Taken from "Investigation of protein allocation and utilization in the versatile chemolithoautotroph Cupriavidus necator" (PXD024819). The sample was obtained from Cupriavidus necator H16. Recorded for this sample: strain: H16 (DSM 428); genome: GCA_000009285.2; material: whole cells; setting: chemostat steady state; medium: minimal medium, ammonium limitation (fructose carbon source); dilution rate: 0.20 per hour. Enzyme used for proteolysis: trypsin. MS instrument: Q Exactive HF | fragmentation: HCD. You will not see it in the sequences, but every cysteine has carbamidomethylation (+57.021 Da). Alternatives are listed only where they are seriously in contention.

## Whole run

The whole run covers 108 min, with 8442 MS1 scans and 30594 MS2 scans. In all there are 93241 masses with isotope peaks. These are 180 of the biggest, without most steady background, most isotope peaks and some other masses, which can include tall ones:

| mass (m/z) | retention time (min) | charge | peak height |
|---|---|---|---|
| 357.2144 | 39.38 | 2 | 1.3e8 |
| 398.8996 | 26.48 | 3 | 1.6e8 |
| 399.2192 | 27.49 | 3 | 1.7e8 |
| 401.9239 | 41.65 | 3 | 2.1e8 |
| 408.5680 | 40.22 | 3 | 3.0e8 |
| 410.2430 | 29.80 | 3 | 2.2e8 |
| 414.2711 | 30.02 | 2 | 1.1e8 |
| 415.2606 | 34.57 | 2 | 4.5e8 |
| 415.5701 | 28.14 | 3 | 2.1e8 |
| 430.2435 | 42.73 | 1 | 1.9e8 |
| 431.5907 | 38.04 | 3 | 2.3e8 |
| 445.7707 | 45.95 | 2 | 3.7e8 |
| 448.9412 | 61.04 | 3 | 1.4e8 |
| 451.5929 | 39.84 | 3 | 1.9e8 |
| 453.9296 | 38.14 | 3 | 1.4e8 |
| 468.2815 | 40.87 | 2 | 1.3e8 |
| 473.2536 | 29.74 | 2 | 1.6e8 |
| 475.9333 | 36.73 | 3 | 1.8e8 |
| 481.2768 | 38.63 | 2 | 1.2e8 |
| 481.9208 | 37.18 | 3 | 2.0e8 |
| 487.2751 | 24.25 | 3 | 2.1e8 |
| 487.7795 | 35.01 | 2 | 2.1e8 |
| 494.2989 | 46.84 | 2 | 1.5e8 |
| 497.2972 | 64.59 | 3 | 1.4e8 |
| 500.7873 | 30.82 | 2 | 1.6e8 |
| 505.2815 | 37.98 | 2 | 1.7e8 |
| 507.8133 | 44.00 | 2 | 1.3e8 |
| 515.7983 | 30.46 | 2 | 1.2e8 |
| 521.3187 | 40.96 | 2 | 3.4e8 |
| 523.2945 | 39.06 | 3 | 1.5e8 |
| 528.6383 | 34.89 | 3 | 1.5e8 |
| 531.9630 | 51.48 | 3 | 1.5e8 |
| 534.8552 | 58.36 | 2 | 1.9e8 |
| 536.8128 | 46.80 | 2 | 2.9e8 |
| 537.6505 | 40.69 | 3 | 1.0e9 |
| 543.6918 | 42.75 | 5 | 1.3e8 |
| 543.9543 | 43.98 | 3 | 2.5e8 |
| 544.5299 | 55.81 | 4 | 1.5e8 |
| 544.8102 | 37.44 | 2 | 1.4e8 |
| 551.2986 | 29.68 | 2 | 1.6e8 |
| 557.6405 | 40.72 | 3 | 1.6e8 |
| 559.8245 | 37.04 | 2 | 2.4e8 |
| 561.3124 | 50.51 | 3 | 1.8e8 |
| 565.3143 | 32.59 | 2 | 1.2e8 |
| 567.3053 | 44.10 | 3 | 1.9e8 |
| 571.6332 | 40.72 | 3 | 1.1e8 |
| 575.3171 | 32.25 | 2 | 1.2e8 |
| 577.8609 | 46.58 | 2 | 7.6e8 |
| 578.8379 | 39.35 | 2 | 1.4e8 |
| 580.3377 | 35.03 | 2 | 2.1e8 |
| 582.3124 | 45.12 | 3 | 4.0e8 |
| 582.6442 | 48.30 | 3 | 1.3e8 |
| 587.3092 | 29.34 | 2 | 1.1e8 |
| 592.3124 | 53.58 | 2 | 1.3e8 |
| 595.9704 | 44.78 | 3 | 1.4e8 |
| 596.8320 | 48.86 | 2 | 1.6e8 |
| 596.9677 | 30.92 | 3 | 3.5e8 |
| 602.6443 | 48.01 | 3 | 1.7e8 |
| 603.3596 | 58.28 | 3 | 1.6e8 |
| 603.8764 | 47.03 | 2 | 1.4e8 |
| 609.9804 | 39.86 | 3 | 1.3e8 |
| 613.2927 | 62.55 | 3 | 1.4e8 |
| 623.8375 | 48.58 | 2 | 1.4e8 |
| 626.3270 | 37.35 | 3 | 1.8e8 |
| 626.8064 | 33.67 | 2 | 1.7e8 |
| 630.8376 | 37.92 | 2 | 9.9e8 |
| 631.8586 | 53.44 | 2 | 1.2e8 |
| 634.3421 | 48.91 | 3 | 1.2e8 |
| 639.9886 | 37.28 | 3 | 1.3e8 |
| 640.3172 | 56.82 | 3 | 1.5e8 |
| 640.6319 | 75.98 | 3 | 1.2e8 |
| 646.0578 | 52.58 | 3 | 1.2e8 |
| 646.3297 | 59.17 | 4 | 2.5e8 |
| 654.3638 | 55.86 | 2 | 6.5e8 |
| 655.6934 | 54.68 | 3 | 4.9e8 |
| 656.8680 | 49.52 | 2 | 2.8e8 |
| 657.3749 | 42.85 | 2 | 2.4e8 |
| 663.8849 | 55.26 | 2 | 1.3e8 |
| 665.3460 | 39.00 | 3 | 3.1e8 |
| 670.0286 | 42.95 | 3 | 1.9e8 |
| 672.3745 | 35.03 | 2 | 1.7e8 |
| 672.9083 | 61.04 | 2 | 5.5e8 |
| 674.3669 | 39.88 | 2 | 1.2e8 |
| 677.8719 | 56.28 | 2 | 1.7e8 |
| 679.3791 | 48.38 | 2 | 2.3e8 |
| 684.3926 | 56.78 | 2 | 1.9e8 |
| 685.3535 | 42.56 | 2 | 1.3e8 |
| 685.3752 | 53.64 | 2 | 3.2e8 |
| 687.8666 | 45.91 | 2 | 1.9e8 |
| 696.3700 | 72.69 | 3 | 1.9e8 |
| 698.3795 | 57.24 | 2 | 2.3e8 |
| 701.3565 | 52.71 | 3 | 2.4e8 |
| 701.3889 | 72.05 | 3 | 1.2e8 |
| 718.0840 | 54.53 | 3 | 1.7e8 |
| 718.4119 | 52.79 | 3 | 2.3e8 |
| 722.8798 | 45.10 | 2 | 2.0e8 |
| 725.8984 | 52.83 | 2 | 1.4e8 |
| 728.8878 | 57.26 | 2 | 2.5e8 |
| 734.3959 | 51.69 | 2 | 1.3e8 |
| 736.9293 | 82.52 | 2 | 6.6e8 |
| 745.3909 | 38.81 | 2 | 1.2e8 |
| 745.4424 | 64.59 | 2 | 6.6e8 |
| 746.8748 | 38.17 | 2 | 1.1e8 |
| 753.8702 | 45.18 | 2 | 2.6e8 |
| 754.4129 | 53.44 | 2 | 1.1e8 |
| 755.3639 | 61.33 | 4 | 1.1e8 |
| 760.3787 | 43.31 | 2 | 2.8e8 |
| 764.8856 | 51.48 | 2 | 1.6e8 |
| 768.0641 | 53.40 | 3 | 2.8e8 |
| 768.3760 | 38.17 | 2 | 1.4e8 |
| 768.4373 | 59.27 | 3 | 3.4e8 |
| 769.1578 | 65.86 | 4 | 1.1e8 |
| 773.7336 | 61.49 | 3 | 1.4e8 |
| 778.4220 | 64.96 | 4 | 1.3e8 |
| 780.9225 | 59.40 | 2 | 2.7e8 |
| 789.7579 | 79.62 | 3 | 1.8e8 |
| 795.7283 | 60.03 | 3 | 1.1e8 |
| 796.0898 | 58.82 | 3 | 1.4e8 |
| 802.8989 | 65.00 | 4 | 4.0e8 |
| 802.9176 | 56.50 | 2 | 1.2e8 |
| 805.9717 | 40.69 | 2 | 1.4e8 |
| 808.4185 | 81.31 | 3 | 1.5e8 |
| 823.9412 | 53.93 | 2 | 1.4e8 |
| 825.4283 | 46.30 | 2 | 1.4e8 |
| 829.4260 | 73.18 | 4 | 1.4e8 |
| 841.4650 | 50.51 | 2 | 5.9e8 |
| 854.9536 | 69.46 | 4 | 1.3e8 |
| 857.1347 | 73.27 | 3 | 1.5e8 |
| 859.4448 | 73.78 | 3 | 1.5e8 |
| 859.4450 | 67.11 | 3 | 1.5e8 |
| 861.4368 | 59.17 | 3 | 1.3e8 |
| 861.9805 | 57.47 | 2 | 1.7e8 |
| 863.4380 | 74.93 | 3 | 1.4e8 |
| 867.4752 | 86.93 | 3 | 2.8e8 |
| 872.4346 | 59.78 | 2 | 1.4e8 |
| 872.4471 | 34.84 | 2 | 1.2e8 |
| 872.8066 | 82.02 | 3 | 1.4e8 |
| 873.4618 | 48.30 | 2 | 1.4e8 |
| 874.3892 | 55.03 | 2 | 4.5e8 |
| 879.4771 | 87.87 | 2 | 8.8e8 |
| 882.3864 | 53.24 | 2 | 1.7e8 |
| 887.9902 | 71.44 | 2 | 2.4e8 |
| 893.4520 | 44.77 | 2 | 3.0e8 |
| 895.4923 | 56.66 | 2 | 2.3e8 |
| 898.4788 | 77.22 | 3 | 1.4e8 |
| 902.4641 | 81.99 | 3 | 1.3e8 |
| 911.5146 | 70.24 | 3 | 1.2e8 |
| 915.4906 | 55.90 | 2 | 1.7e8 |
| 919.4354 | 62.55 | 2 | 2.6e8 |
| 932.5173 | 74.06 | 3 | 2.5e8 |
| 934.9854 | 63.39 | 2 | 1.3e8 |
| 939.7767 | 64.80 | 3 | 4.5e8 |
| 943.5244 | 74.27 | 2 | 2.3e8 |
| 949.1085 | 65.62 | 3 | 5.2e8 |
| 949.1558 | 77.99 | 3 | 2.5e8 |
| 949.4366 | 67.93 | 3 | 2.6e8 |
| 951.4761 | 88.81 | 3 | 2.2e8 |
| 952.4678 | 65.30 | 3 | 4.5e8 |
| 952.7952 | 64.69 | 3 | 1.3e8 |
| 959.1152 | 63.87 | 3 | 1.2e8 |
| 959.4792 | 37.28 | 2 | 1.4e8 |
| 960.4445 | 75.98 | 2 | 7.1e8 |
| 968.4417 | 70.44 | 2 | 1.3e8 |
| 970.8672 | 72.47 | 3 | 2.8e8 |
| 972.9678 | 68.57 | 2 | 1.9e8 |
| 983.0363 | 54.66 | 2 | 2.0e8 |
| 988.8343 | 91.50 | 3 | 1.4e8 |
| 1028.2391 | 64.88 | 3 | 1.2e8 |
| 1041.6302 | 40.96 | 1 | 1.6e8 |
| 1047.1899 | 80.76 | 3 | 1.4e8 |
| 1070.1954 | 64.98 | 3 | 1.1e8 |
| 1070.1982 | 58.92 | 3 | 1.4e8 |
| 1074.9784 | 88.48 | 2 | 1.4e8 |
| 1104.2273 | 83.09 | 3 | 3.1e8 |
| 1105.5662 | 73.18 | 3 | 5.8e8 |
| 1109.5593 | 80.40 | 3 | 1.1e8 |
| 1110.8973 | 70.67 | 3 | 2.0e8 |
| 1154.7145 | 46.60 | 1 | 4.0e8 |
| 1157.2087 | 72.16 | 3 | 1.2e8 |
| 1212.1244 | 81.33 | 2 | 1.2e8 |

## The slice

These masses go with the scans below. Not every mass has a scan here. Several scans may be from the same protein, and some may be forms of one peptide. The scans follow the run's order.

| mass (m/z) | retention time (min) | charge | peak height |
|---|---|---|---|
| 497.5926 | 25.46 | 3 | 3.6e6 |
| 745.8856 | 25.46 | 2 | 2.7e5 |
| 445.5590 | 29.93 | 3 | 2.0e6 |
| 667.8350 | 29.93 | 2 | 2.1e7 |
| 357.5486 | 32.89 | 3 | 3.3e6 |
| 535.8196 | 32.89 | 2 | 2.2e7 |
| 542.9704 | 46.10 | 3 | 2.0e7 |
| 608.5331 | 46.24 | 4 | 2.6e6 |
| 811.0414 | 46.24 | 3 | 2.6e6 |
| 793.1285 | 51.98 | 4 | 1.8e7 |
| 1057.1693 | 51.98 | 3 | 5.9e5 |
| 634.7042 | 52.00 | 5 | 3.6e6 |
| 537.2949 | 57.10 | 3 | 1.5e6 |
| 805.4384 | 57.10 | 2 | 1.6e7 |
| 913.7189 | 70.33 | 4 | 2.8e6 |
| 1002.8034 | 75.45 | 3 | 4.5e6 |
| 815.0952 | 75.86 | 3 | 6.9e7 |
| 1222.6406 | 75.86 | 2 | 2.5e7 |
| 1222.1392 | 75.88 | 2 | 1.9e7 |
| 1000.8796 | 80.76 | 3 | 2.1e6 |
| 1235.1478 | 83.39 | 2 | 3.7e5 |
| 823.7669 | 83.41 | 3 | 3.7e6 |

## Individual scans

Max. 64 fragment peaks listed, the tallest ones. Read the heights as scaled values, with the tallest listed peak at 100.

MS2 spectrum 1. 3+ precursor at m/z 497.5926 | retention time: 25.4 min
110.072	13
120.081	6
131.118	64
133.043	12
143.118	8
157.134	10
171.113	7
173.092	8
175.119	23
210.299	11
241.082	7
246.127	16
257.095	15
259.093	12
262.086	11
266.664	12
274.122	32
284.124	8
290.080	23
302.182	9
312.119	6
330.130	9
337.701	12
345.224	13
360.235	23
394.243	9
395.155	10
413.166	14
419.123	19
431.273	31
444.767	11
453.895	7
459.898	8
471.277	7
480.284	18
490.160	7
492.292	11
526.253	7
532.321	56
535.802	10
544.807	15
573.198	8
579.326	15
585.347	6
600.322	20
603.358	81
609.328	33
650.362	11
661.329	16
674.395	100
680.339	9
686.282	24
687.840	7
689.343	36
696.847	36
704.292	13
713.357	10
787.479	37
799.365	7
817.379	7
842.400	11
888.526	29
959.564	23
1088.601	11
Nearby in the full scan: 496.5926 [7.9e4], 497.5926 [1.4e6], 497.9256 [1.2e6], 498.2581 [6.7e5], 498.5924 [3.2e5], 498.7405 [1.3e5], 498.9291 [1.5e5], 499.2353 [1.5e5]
What it could be: {"LCEEATLAATAGKR": "firm"}
Matched peaks:
175.119,y1+
360.235,y3+
431.273,y4+
532.321,y5+
266.664,y5++
603.358,y6+
302.182,y6++
674.395,y7+
337.701,y7++
787.479,y8+
394.243,y8++
888.526,y9+
444.767,y9++
959.564,y10+
480.284,y10++
1088.601,y11+
544.807,y11++
609.328,y12++
689.343,y13++
459.898,y13+++
274.122,b2+
704.292,b6+
817.379,b7+
585.347,y6-H2O+
471.277,y10-H2O++
535.802,y11-H2O++
600.322,y12-H2O++
680.339,y13-H2O++
686.282,b6-H2O+
799.365,b7-H2O+
246.127,a2+
173.092,int(AT)
241.082,int(EE-H2O)
259.093,int(EE)
262.086,int(CE-CO)
290.080,int(CE)
312.119,int(EEA-H2O)
330.130,int(EEA)
419.123,int(CEE)
490.160,int(CEEA)
133.043,Imm-C(cam)
Another precursor seems to contribute: VAEREGAEASFAVR, 3+, precursor 497.92. Ions: b2+ 171.113, y3+ 345.224, y4+ 492.292, y5+ 579.326, y6+ 650.362, b7+ 713.357, b8+ 842.400

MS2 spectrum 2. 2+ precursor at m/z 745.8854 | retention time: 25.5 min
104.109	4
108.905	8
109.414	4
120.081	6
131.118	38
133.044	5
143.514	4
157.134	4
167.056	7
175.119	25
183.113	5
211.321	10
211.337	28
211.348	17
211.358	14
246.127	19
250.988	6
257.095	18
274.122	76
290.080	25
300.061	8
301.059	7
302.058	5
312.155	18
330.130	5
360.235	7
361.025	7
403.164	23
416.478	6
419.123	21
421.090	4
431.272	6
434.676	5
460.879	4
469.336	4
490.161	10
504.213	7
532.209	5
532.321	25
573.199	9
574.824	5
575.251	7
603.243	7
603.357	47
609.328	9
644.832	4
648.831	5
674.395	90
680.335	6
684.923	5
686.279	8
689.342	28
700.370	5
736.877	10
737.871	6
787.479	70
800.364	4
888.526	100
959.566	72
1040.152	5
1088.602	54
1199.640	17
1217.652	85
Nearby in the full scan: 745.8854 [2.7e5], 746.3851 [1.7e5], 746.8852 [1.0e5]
Same neutral mass as scan 1, at another charge and at about the same time. Shared peaks include scan 1's y6+, y7+, y8+, y9+, y10+, y11+, y12++ and y13++.
What it could be: {"LCEEATLAATAGKR": "firm"}
Matched peaks:
175.119,y1+
360.235,y3+
431.272,y4+
532.321,y5+
603.357,y6+
674.395,y7+
787.479,y8+
888.526,y9+
959.566,y10+
1088.602,y11+
1217.652,y12+
609.328,y12++
689.342,y13++
274.122,b2+
403.164,b3+
532.209,b4+
603.243,b5+
1199.640,y12-H2O+
680.335,y13-H2O++
686.279,b6-H2O+
246.127,a2+
504.213,a4+
575.251,a5+
736.877,prec-H2O++
290.080,int(CE)
330.130,int(EEA)
419.123,int(CEE)
490.161,int(CEEA)
133.044,Imm-C(cam)

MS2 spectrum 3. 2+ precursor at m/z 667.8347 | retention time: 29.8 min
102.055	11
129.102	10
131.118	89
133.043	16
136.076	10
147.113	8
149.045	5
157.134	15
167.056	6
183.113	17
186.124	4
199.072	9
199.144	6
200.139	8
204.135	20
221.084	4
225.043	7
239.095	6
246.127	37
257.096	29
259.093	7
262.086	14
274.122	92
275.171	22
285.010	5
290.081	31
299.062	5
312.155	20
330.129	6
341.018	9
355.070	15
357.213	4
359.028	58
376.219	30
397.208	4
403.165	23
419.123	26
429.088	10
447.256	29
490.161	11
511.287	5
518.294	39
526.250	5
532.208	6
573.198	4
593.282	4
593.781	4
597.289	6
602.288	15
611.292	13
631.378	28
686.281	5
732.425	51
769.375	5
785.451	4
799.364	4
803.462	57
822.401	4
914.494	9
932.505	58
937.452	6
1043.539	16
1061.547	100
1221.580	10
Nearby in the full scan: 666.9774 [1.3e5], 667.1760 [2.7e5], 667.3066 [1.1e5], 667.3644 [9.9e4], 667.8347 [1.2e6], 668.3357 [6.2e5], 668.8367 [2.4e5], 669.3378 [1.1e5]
Relative to scan 1, this peptide measures about 156.10 Da lighter. Recurring here: scan 1's b2+. Moved by the same mass: scan 1's y3+ to 204.135 (y2+ here), y4+ to 275.171 (y3+ here), y5+ to 376.219 (y4+ here), y6+ to 447.256 (y5+ here), y7+ to 518.294 (y6+ here).
What it could be: {"LCEEATLAATAGK": "firm"}
Matched peaks:
147.113,y1+
204.135,y2+
275.171,y3+
376.219,y4+
447.256,y5+
518.294,y6+
631.378,y7+
732.425,y8+
803.462,y9+
932.505,y10+
1061.547,y11+
1221.580,y12+
611.292,y12++
274.122,b2+
403.165,b3+
532.208,b4+
129.102,y1-H2O+
186.124,y2-H2O+
785.451,y9-H2O+
914.494,y10-H2O+
1043.539,y11-H2O+
602.288,y12-H2O++
686.281,b6-H2O+
799.364,b7-H2O+
246.127,a2+
259.093,int(EE)
262.086,int(CE-CO)
290.081,int(CE)
330.129,int(EEA)
357.213,int(ATLA)
419.123,int(CEE)
490.161,int(CEEA)
102.055,Imm-E
133.043,Imm-C(cam)

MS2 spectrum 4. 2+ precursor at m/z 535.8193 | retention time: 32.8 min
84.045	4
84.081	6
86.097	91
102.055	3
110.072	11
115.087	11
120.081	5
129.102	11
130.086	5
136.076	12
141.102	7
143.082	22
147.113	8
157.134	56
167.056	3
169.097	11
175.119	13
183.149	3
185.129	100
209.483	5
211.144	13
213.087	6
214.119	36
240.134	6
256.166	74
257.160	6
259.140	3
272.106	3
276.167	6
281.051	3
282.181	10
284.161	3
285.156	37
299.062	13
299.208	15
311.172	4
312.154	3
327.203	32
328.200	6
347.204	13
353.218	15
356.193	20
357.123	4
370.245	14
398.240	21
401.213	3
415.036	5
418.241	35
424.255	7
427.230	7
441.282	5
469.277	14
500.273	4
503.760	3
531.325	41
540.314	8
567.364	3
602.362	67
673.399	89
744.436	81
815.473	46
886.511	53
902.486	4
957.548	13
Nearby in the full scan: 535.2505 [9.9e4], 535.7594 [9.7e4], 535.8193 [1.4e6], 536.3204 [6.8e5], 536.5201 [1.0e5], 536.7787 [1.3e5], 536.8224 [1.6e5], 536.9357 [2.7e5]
What it could be: {"LAAAAAAIAATR": "firm"}
Matched peaks:
175.119,y1+
276.167,y2+
347.204,y3+
418.241,y4+
531.325,y5+
602.362,y6+
673.399,y7+
744.436,y8+
815.473,y9+
886.511,y10+
957.548,y11+
185.129,b2+
256.166,b3+
327.203,b4+
398.240,b5+
469.277,b6+
540.314,b7+
259.140,y2-NH3+
401.213,y4-NH3+
328.200,y7-H2O++
157.134,a2+
299.208,a4+
370.245,a5+
441.282,a6+
115.087,int(AA-CO)
143.082,int(AA)
214.119,int(AAA)
285.156,int(AAAA)
86.097,Imm-L/I

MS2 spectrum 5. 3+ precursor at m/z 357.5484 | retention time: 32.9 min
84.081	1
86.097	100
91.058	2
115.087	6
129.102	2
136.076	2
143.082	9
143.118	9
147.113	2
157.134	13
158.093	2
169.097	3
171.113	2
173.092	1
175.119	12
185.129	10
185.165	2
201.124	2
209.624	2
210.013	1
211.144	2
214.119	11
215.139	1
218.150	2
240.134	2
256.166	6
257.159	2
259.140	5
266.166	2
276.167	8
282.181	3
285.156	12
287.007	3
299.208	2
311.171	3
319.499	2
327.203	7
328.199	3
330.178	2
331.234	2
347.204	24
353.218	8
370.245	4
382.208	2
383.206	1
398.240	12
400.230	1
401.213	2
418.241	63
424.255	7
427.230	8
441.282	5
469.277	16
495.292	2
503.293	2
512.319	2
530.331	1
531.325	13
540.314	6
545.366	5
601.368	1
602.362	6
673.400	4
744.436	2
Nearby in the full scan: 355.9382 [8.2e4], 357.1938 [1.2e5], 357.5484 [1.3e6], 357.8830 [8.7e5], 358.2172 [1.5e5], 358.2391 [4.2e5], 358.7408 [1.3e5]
The same neutral mass as scan 4, in a different charge state and at about the same time. Recurring here: scan 4's y1+, y2+, y3+, y4+, y5+, y6+, y7+ and y8+.
What it could be: {"LAAAAAAIAATR": "firm"}
Matched peaks:
175.119,y1+
276.167,y2+
347.204,y3+
418.241,y4+
209.624,y4++
531.325,y5+
266.166,y5++
602.362,y6+
673.400,y7+
744.436,y8+
185.129,b2+
256.166,b3+
327.203,b4+
398.240,b5+
469.277,b6+
540.314,b7+
158.093,y1-NH3+
259.140,y2-NH3+
330.178,y3-NH3+
400.230,y4-H2O+
401.213,y4-NH3+
257.159,y5-H2O++
328.199,y7-H2O++
157.134,a2+
299.208,a4+
370.245,a5+
441.282,a6+
512.319,a7+
115.087,int(AA-CO)
143.082,int(AA)
173.092,int(AT)
214.119,int(AAA)
285.156,int(AAAA)
86.097,Imm-L/I

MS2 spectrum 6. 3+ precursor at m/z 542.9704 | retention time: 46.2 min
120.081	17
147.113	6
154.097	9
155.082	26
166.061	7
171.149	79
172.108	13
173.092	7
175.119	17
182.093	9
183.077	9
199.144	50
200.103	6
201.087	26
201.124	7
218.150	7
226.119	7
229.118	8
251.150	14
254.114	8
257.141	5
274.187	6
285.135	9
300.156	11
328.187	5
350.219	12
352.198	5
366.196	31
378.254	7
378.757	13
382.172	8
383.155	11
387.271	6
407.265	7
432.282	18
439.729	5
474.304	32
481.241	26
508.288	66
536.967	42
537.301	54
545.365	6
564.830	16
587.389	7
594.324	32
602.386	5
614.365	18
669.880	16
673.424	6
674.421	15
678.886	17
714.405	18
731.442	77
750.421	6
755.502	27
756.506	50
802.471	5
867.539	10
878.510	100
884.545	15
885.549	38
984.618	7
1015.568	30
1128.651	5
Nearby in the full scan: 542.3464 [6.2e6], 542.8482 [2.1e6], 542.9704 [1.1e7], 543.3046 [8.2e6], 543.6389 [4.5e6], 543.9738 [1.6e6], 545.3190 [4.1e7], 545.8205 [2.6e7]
What it could be: {"QAAEVIHFGSISLVR": "firm"}
Matched peaks:
175.119,y1+
274.187,y2+
387.271,y3+
474.304,y4+
587.389,y5+
674.421,y6+
731.442,y7+
878.510,y8+
1015.568,y9+
508.288,y9++
1128.651,y10+
564.830,y10++
614.365,y11++
678.886,y12++
714.405,y13++
200.103,b2+
669.880,y12-H2O++
182.093,b2-H2O+
183.077,b2-NH3+
254.114,b3-NH3+
382.172,b4-H2O+
383.155,b4-NH3+
481.241,b5-H2O+
594.324,b6-H2O+
366.196,b7-H2O++
439.729,b8-H2O++
172.108,a2+
536.967,prec-H2O+++
173.092,int(AE-CO)
201.087,int(AE)
201.124,int(SI)
229.118,int(EV)
251.150,int(IH)
257.141,int(HF-CO)
285.135,int(HF)
300.156,int(AEV)
350.219,int(VIH)
120.081,Imm-F
537.301,prec-H2O+++ iso1
Another precursor seems to contribute: VVEPLITLAK, 2+, precursor 541.84. Ions: y1+ 147.113, b2+ 199.144, y2+ 218.150, b3+ 328.187, y4+ 432.282, y5+ 545.365, y7+ 755.502, y8+ 884.545

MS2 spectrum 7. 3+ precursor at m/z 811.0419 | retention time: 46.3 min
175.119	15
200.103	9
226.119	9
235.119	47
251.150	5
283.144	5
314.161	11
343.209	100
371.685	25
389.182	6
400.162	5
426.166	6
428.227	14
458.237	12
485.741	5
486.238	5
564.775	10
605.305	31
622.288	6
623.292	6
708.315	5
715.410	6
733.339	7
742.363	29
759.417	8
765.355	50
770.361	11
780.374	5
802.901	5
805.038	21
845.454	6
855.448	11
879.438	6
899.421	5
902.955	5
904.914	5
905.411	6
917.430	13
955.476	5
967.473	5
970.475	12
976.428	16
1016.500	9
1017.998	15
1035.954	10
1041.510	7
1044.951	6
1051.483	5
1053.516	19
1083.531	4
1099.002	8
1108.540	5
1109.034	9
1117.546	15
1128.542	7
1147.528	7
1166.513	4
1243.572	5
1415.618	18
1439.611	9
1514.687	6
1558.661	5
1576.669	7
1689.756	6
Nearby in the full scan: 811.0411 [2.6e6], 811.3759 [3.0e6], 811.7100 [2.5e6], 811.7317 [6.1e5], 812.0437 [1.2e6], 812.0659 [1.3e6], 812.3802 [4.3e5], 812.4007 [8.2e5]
What it could be: {"HPPQYFFVGDDSADLHFDPAR": "firm"}
Matched peaks:
175.119,y1+
343.209,y3+
458.237,y4+
605.305,y5+
742.363,y6+
371.685,y6++
855.448,y7+
428.227,y7++
970.475,y8+
485.741,y8++
1041.510,y9+
1128.542,y10+
564.775,y10++
1243.572,y11+
622.288,y11++
1415.618,y13+
708.315,y13++
1514.687,y14+
904.914,y16++
1099.002,y19++
1147.528,y20++
765.355,y20+++
235.119,b2+
623.292,b5+
770.361,b6+
917.430,b7+
1016.500,b8+
1576.669,b14+
1689.756,b15+
1044.951,b18++
314.161,b3-H2O+
899.421,b7-H2O+
1558.661,b14-H2O+
1035.954,b18-H2O++
805.038,prec-H2O+++
226.119,int(PQ)
251.150,int(LH)
389.182,int(PQY)
400.162,int(HFD)
486.238,int(PPQY)
780.374,int(PPQYFF)
905.411,y16++ iso1

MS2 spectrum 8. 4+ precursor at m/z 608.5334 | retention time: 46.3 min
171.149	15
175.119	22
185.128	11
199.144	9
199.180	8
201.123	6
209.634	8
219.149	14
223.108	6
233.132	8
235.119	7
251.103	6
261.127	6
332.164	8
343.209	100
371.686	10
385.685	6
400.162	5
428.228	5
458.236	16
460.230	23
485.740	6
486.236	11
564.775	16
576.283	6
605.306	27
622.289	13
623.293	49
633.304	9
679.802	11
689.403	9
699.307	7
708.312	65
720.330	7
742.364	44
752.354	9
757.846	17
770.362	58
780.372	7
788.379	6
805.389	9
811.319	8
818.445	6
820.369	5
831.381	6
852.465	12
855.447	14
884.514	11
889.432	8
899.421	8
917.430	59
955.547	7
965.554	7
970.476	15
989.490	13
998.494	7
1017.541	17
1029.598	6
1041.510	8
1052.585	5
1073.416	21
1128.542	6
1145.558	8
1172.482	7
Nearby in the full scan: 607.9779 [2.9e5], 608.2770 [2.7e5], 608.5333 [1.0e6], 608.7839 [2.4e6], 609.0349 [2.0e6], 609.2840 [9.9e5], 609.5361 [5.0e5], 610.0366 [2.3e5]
The same neutral mass as scan 7, at another charge and at about the same time. Shared peaks include scan 7's y7++, y8+, y8++, y9+, y10+, y10++, y11++ and y13++.
What it could be: {"HPPQYFFVGDDSADLHFDPAR": "firm"}
Matched peaks:
175.119,y1+
343.209,y3+
458.236,y4+
605.306,y5+
742.364,y6+
371.686,y6++
855.447,y7+
428.228,y7++
970.476,y8+
485.740,y8++
1041.510,y9+
1128.542,y10+
564.775,y10++
622.289,y11++
679.802,y12++
708.312,y13++
757.846,y14++
831.381,y15++
235.119,b2+
460.230,b4+
623.293,b5+
770.362,b6+
385.685,b6++
917.430,b7+
699.307,y13-H2O++
752.354,b6-H2O+
899.421,b7-H2O+
998.494,b8-H2O+
889.432,a7+
400.162,int(HFD)
486.236,int(PPQY)
633.304,int(PPQYF)
780.372,int(PPQYFF)

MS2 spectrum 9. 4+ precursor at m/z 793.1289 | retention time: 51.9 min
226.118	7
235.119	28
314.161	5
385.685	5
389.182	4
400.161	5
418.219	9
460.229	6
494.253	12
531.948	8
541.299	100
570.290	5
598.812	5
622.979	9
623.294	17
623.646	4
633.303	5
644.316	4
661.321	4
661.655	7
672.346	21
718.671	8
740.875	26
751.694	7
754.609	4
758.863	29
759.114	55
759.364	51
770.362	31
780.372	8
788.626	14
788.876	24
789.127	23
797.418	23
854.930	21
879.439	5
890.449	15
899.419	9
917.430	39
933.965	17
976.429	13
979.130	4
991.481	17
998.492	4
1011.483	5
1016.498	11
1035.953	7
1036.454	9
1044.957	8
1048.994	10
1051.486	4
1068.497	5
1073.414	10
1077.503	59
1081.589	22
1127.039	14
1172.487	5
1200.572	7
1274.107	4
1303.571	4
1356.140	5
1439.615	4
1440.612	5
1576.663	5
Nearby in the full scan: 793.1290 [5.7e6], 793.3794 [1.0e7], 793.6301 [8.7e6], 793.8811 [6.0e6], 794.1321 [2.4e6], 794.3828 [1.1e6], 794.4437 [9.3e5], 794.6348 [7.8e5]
Compared with scan 8, the neutral mass is about 738.38 Da heavier. Recurring here: that scan's b2+, b4+, b5+, b6+, b6++ and b7+. Moved by the same mass, divided by the ion's charge: that scan's y3+ to 1081.589 (y9+ here), y6++ to 740.875 (y12++ here), y7++ to 797.418 (y13++ here), y8++ to 854.930 (y14++ here), y10++ to 933.965 (y16++ here).
What it could be: {"HPPQYFFVGDDSADLHFDPARLPEGWR": "firm"}
Matched peaks:
418.219,y3+
644.316,y5+
1081.589,y9+
541.299,y9++
598.812,y10++
672.346,y11++
740.875,y12++
494.253,y12+++
797.418,y13++
531.948,y13+++
854.930,y14++
570.290,y14+++
890.449,y15++
933.965,y16++
622.979,y16+++
991.481,y17++
661.321,y17+++
1048.994,y18++
1077.503,y19++
718.671,y19+++
1127.039,y20++
751.694,y20+++
1200.572,y21++
1274.107,y22++
979.130,y25+++
1011.483,y26+++
758.863,y26++++
235.119,b2+
460.229,b4+
623.294,b5+
770.362,b6+
385.685,b6++
917.430,b7+
1016.498,b8+
1303.571,b11+
1576.663,b14+
1044.957,b18++
1068.497,y19-H2O++
314.161,b3-H2O+
899.419,b7-H2O+
998.492,b8-H2O+
1035.953,b18-H2O++
1036.454,b18-NH3++
788.626,prec-H2O++++
788.876,prec-NH3++++
226.118,int(PQ)
389.182,int(PQY)
400.161,int(HFD)
633.303,int(PPQYF)
780.372,int(PPQYFF)
661.655,y17+++ iso1
759.114,y26++++ iso1
759.364,y26++++ iso2
789.127,prec-NH3++++ iso1

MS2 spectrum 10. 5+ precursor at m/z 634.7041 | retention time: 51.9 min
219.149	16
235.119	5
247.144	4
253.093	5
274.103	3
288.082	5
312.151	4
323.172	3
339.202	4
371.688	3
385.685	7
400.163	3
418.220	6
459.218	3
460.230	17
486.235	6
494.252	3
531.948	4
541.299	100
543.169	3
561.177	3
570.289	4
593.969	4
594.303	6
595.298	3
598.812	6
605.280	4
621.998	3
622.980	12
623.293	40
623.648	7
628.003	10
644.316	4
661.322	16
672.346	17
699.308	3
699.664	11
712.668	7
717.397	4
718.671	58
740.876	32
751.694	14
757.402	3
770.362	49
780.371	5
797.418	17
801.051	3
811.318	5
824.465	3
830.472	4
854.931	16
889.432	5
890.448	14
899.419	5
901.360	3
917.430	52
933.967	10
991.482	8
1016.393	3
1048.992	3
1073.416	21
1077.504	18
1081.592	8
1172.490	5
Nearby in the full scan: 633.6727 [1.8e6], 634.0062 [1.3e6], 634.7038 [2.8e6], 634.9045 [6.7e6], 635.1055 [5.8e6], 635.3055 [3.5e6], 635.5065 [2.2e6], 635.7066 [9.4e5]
The same neutral mass as scan 9, at another charge and at about the same time. Recurring here: scan 9's y16++, y16+++, y17++, y17+++, y18++, y19++, y19+++ and y20+++.
What it could be: {"HPPQYFFVGDDSADLHFDPARLPEGWR": "firm"}
Matched peaks:
418.220,y3+
644.316,y5+
757.402,y6+
1081.592,y9+
541.299,y9++
598.812,y10++
672.346,y11++
740.876,y12++
494.252,y12+++
797.418,y13++
531.948,y13+++
854.931,y14++
570.289,y14+++
890.448,y15++
593.969,y15+++
933.967,y16++
622.980,y16+++
991.482,y17++
661.322,y17+++
1048.992,y18++
699.664,y18+++
1077.504,y19++
718.671,y19+++
751.694,y20+++
235.119,b2+
460.230,b4+
623.293,b5+
312.151,b5++
770.362,b6+
385.685,b6++
917.430,b7+
459.218,b7++
605.280,b5-H2O+
899.419,b7-H2O+
595.298,a5+
889.432,a7+
219.149,int(FV-CO)
247.144,int(FV)
274.103,int(DSA)
288.082,int(GDD)
323.172,int(PPQ)
400.163,int(HFD)
486.235,int(PPQY)
780.371,int(PPQYFF)
594.303,y15+++ iso1

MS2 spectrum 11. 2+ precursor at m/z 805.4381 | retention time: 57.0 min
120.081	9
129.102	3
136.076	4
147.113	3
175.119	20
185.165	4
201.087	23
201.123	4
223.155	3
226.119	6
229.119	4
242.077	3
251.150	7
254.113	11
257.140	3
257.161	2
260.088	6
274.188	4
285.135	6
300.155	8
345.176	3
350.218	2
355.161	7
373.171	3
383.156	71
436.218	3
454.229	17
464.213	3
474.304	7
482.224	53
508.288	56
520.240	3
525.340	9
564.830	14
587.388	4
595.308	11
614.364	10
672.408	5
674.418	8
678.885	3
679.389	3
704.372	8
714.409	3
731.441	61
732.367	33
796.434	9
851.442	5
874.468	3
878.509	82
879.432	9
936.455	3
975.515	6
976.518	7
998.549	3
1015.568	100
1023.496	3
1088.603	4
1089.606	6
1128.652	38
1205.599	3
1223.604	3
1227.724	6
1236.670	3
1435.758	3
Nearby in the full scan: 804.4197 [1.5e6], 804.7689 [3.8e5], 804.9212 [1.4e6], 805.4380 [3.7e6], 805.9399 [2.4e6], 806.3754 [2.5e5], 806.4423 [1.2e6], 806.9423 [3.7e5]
Against scan 6, this peptide measures about 17.03 Da lighter. Recurring here: scan 6's y8+, y9+, y9++, y10+, y10++, y11++, y12++ and y13++.
What it could be: {"[-17.0265]-QAAEVIHFGSISLVR": "firm"}
Matched peaks:
175.119,y1+
274.188,y2+
474.304,y4+
587.388,y5+
674.418,y6+
731.441,y7+
878.509,y8+
1015.568,y9+
508.288,y9++
1128.652,y10+
564.830,y10++
1227.724,y11+
614.364,y11++
678.885,y12++
714.409,y13++
254.113,b3+
383.156,b4+
482.224,b5+
595.308,b6+
732.367,b7+
879.432,b8+
936.455,b9+
1023.496,b10+
1223.604,b12+
1435.758,b14+
257.161,y2-NH3+
998.549,y9-NH3+
464.213,b5-H2O+
1205.599,b12-H2O+
226.119,a3+
355.161,a4+
454.229,a5+
704.372,a7+
851.442,a8+
796.434,prec-H2O++
201.087,int(AE)
201.123,int(SI)
223.155,int(IH-CO)
229.119,int(EV)
251.150,int(IH)
257.140,int(HF-CO)
285.135,int(HF)
300.155,int(AEV)
345.176,int(GSIS)
350.218,int(VIH)
120.081,Imm-F
679.389,y12++ iso1

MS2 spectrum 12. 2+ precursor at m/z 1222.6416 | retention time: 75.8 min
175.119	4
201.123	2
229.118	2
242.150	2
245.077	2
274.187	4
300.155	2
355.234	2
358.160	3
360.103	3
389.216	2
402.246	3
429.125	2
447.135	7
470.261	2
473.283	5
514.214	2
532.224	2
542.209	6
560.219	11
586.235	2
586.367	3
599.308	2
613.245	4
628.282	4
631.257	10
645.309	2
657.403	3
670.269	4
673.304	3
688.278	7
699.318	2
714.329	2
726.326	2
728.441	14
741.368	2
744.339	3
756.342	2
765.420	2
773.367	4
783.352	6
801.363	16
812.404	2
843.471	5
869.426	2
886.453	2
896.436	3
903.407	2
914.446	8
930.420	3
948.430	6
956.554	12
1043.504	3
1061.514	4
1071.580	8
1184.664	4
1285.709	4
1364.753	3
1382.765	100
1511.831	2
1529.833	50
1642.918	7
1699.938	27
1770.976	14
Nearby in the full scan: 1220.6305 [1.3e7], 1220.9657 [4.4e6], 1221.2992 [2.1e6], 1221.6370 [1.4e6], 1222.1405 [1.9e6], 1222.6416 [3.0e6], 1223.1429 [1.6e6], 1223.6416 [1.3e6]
What it could be: {"ISDEDLAGLFPTLDIDAALAQVR isolated at M+1": "firm"}
Matched peaks:
175.119,y1+
274.187,y2+
402.246,y3+
473.283,y4+
586.367,y5+
657.403,y6+
728.441,y7+
843.471,y8+
956.554,y9+
1071.580,y10+
1184.664,y11+
1285.709,y12+
1382.765,y13+
1529.833,y14+
765.420,y14++
1642.918,y15+
1699.938,y16+
1770.976,y17+
201.123,b2+
560.219,b5+
673.304,b6+
744.339,b7+
801.363,b8+
914.446,b9+
1061.514,b10+
1364.753,y13-H2O+
1511.831,y14-H2O+
542.209,b5-H2O+
726.326,b7-H2O+
783.352,b8-H2O+
896.436,b9-H2O+
1043.504,b10-H2O+
532.224,a5+
645.309,a6+
773.367,a8+
886.453,a9+
229.118,int(DL)
242.150,int(LAG)
245.077,int(DE)
300.155,int(DLA)
355.234,int(LAGL)
358.160,int(EDL)
360.103,int(DED)
389.216,int(AGLF)
447.135,int(SDED)

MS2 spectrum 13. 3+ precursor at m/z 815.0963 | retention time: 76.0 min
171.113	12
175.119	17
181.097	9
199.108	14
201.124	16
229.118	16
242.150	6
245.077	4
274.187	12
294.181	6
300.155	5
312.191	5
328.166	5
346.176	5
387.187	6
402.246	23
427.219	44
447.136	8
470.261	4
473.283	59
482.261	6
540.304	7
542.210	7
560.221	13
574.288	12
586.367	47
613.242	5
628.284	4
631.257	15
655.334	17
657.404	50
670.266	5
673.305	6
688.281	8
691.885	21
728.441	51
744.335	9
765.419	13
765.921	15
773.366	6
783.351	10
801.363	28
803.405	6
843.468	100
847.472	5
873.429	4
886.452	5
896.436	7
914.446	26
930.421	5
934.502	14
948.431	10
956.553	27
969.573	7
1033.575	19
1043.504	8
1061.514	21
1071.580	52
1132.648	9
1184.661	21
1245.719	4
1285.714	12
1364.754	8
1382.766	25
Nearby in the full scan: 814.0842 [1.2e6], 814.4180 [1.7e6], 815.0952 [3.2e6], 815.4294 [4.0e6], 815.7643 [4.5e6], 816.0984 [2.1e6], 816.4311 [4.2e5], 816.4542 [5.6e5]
What it could be: {"ISDEDLAGLFPTLDIDAALAQVR": "firm"}
Matched peaks:
175.119,y1+
274.187,y2+
402.246,y3+
473.283,y4+
586.367,y5+
657.404,y6+
728.441,y7+
843.468,y8+
956.553,y9+
1071.580,y10+
1184.661,y11+
1285.714,y12+
1382.766,y13+
691.885,y13++
765.419,y14++
201.124,b2+
560.221,b5+
673.305,b6+
744.335,b7+
801.363,b8+
914.446,b9+
1061.514,b10+
1364.754,y13-H2O+
542.210,b5-H2O+
783.351,b8-H2O+
896.436,b9-H2O+
1043.504,b10-H2O+
773.366,a8+
886.452,a9+
171.113,int(GL)
181.097,int(PT-H2O)
199.108,int(PT)
229.118,int(DL)
242.150,int(LAG)
245.077,int(DE)
294.181,int(PTL-H2O)
300.155,int(DLA)
312.191,int(PTL)
328.166,int(FPT-H2O)
346.176,int(FPT)
427.219,int(PTLD)
447.136,int(SDED)
540.304,int(PTLDI)
655.334,int(PTLDID)
765.921,y14++ iso1

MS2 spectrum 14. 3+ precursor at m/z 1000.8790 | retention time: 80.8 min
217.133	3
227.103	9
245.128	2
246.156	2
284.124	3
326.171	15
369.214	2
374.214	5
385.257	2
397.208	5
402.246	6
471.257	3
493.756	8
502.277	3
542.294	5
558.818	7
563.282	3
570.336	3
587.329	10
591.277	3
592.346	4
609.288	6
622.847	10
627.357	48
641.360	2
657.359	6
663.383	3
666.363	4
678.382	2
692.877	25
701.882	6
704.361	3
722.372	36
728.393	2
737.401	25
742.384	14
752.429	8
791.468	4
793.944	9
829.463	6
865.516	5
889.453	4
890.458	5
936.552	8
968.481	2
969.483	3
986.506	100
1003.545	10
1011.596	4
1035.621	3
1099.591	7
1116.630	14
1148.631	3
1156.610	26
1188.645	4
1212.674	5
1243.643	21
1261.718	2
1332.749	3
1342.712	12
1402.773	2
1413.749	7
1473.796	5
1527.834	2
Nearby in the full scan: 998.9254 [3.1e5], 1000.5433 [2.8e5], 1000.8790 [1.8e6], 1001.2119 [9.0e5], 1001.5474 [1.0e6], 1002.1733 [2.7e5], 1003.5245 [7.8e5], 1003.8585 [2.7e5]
What it could be: no reliable match

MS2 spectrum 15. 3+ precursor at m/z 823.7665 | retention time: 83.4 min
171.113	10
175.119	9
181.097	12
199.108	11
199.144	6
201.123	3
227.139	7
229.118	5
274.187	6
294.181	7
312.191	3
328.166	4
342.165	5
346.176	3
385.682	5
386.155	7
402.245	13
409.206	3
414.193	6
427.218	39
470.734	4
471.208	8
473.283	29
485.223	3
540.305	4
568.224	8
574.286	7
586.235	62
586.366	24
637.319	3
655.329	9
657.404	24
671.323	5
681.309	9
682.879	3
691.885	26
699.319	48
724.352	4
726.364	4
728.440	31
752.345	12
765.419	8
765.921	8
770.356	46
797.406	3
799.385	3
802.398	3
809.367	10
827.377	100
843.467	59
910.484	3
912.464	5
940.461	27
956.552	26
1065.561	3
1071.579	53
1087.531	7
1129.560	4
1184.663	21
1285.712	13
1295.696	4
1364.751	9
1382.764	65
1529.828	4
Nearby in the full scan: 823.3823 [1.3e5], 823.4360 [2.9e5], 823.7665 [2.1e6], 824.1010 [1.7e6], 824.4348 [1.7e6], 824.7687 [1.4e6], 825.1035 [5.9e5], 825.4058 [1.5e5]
Relative to scan 13, this peptide measures about 26.01 Da heavier. Shared peaks include scan 13's y8+, y9+, y10+, y11+, y12+, y13+, y13++ and y14++. Moved by the same mass: that scan's b2+ to 227.139, b5+ to 586.235, b6+ to 699.319, b7+ to 770.356, b8+ to 827.377.
What it could be: {"[+26.0157]-ISDEDLAGLFPTLDIDAALAQVR": "good"}
Matched peaks:
175.119,y1+
274.187,y2+
402.245,y3+
473.283,y4+
586.366,y5+
657.404,y6+
728.440,y7+
843.467,y8+
956.552,y9+
1071.579,y10+
1184.663,y11+
1285.712,y12+
1382.764,y13+
691.885,y13++
1529.828,y14+
765.419,y14++
227.139,b2+
342.165,b3+
471.208,b4+
586.235,b5+
699.319,b6+
770.356,b7+
827.377,b8+
940.461,b9+
1087.531,b10+
1364.751,y13-H2O+
682.879,y13-H2O++
568.224,b5-H2O+
681.309,b6-H2O+
752.345,b7-H2O+
809.367,b8-H2O+
199.144,a2+
671.323,a6+
799.385,a8+
912.464,a9+
171.113,int(GL)
181.097,int(PT-H2O)
199.108,int(PT)
201.123,int(DL-CO)
229.118,int(DL)
294.181,int(PTL-H2O)
312.191,int(PTL)
328.166,int(FPT-H2O)
346.176,int(FPT)
427.218,int(PTLD)
540.305,int(PTLDI)
655.329,int(PTLDID)
765.921,y14++ iso1

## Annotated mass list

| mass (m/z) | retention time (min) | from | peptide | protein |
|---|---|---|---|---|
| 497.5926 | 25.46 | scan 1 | LCEEATLAATAGKR | frcK |
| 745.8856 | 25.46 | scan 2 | LCEEATLAATAGKR | frcK |
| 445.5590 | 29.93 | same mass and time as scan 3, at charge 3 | LCEEATLAATAGK | frcK |
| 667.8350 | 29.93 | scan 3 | LCEEATLAATAGK | frcK |
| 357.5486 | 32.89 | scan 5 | LAAAAAAIAATR | frcK |
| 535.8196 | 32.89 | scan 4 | LAAAAAAIAATR | frcK |
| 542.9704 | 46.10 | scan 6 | QAAEVIHFGSISLVR | frcK |
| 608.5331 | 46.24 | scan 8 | HPPQYFFVGDDSADLHFDPAR | frcK |
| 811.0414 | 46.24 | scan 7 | HPPQYFFVGDDSADLHFDPAR | frcK |
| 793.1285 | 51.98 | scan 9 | HPPQYFFVGDDSADLHFDPARLPEGWR | frcK |
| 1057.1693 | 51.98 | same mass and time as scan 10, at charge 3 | HPPQYFFVGDDSADLHFDPARLPEGWR | frcK |
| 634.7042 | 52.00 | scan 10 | HPPQYFFVGDDSADLHFDPARLPEGWR | frcK |
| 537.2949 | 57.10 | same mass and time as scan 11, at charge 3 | [-17.0265]-QAAEVIHFGSISLVR | frcK |
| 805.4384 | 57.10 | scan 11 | [-17.0265]-QAAEVIHFGSISLVR | frcK |
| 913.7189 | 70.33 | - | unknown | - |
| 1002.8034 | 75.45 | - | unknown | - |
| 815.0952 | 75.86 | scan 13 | ISDEDLAGLFPTLDIDAALAQVR | frcK |
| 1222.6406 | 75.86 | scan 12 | ISDEDLAGLFPTLDIDAALAQVR isolated at M+1 | frcK |
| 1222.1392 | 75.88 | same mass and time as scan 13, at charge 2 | ISDEDLAGLFPTLDIDAALAQVR | frcK |
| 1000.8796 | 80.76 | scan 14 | unknown | - |
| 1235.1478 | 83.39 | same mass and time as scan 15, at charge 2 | [+26.0157]-ISDEDLAGLFPTLDIDAALAQVR | frcK |
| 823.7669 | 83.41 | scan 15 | [+26.0157]-ISDEDLAGLFPTLDIDAALAQVR | frcK |

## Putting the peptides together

- Scans 1, 2, 3, 4, 5, 6, 7, 8, 9, 10, 11, 12, 13 and 15: 7 peptides of Carbohydrate kinase (frcK, Q0K134). These scans cover residues 93-134, 141-154, 186-208 and 275-286 of its 303 residues.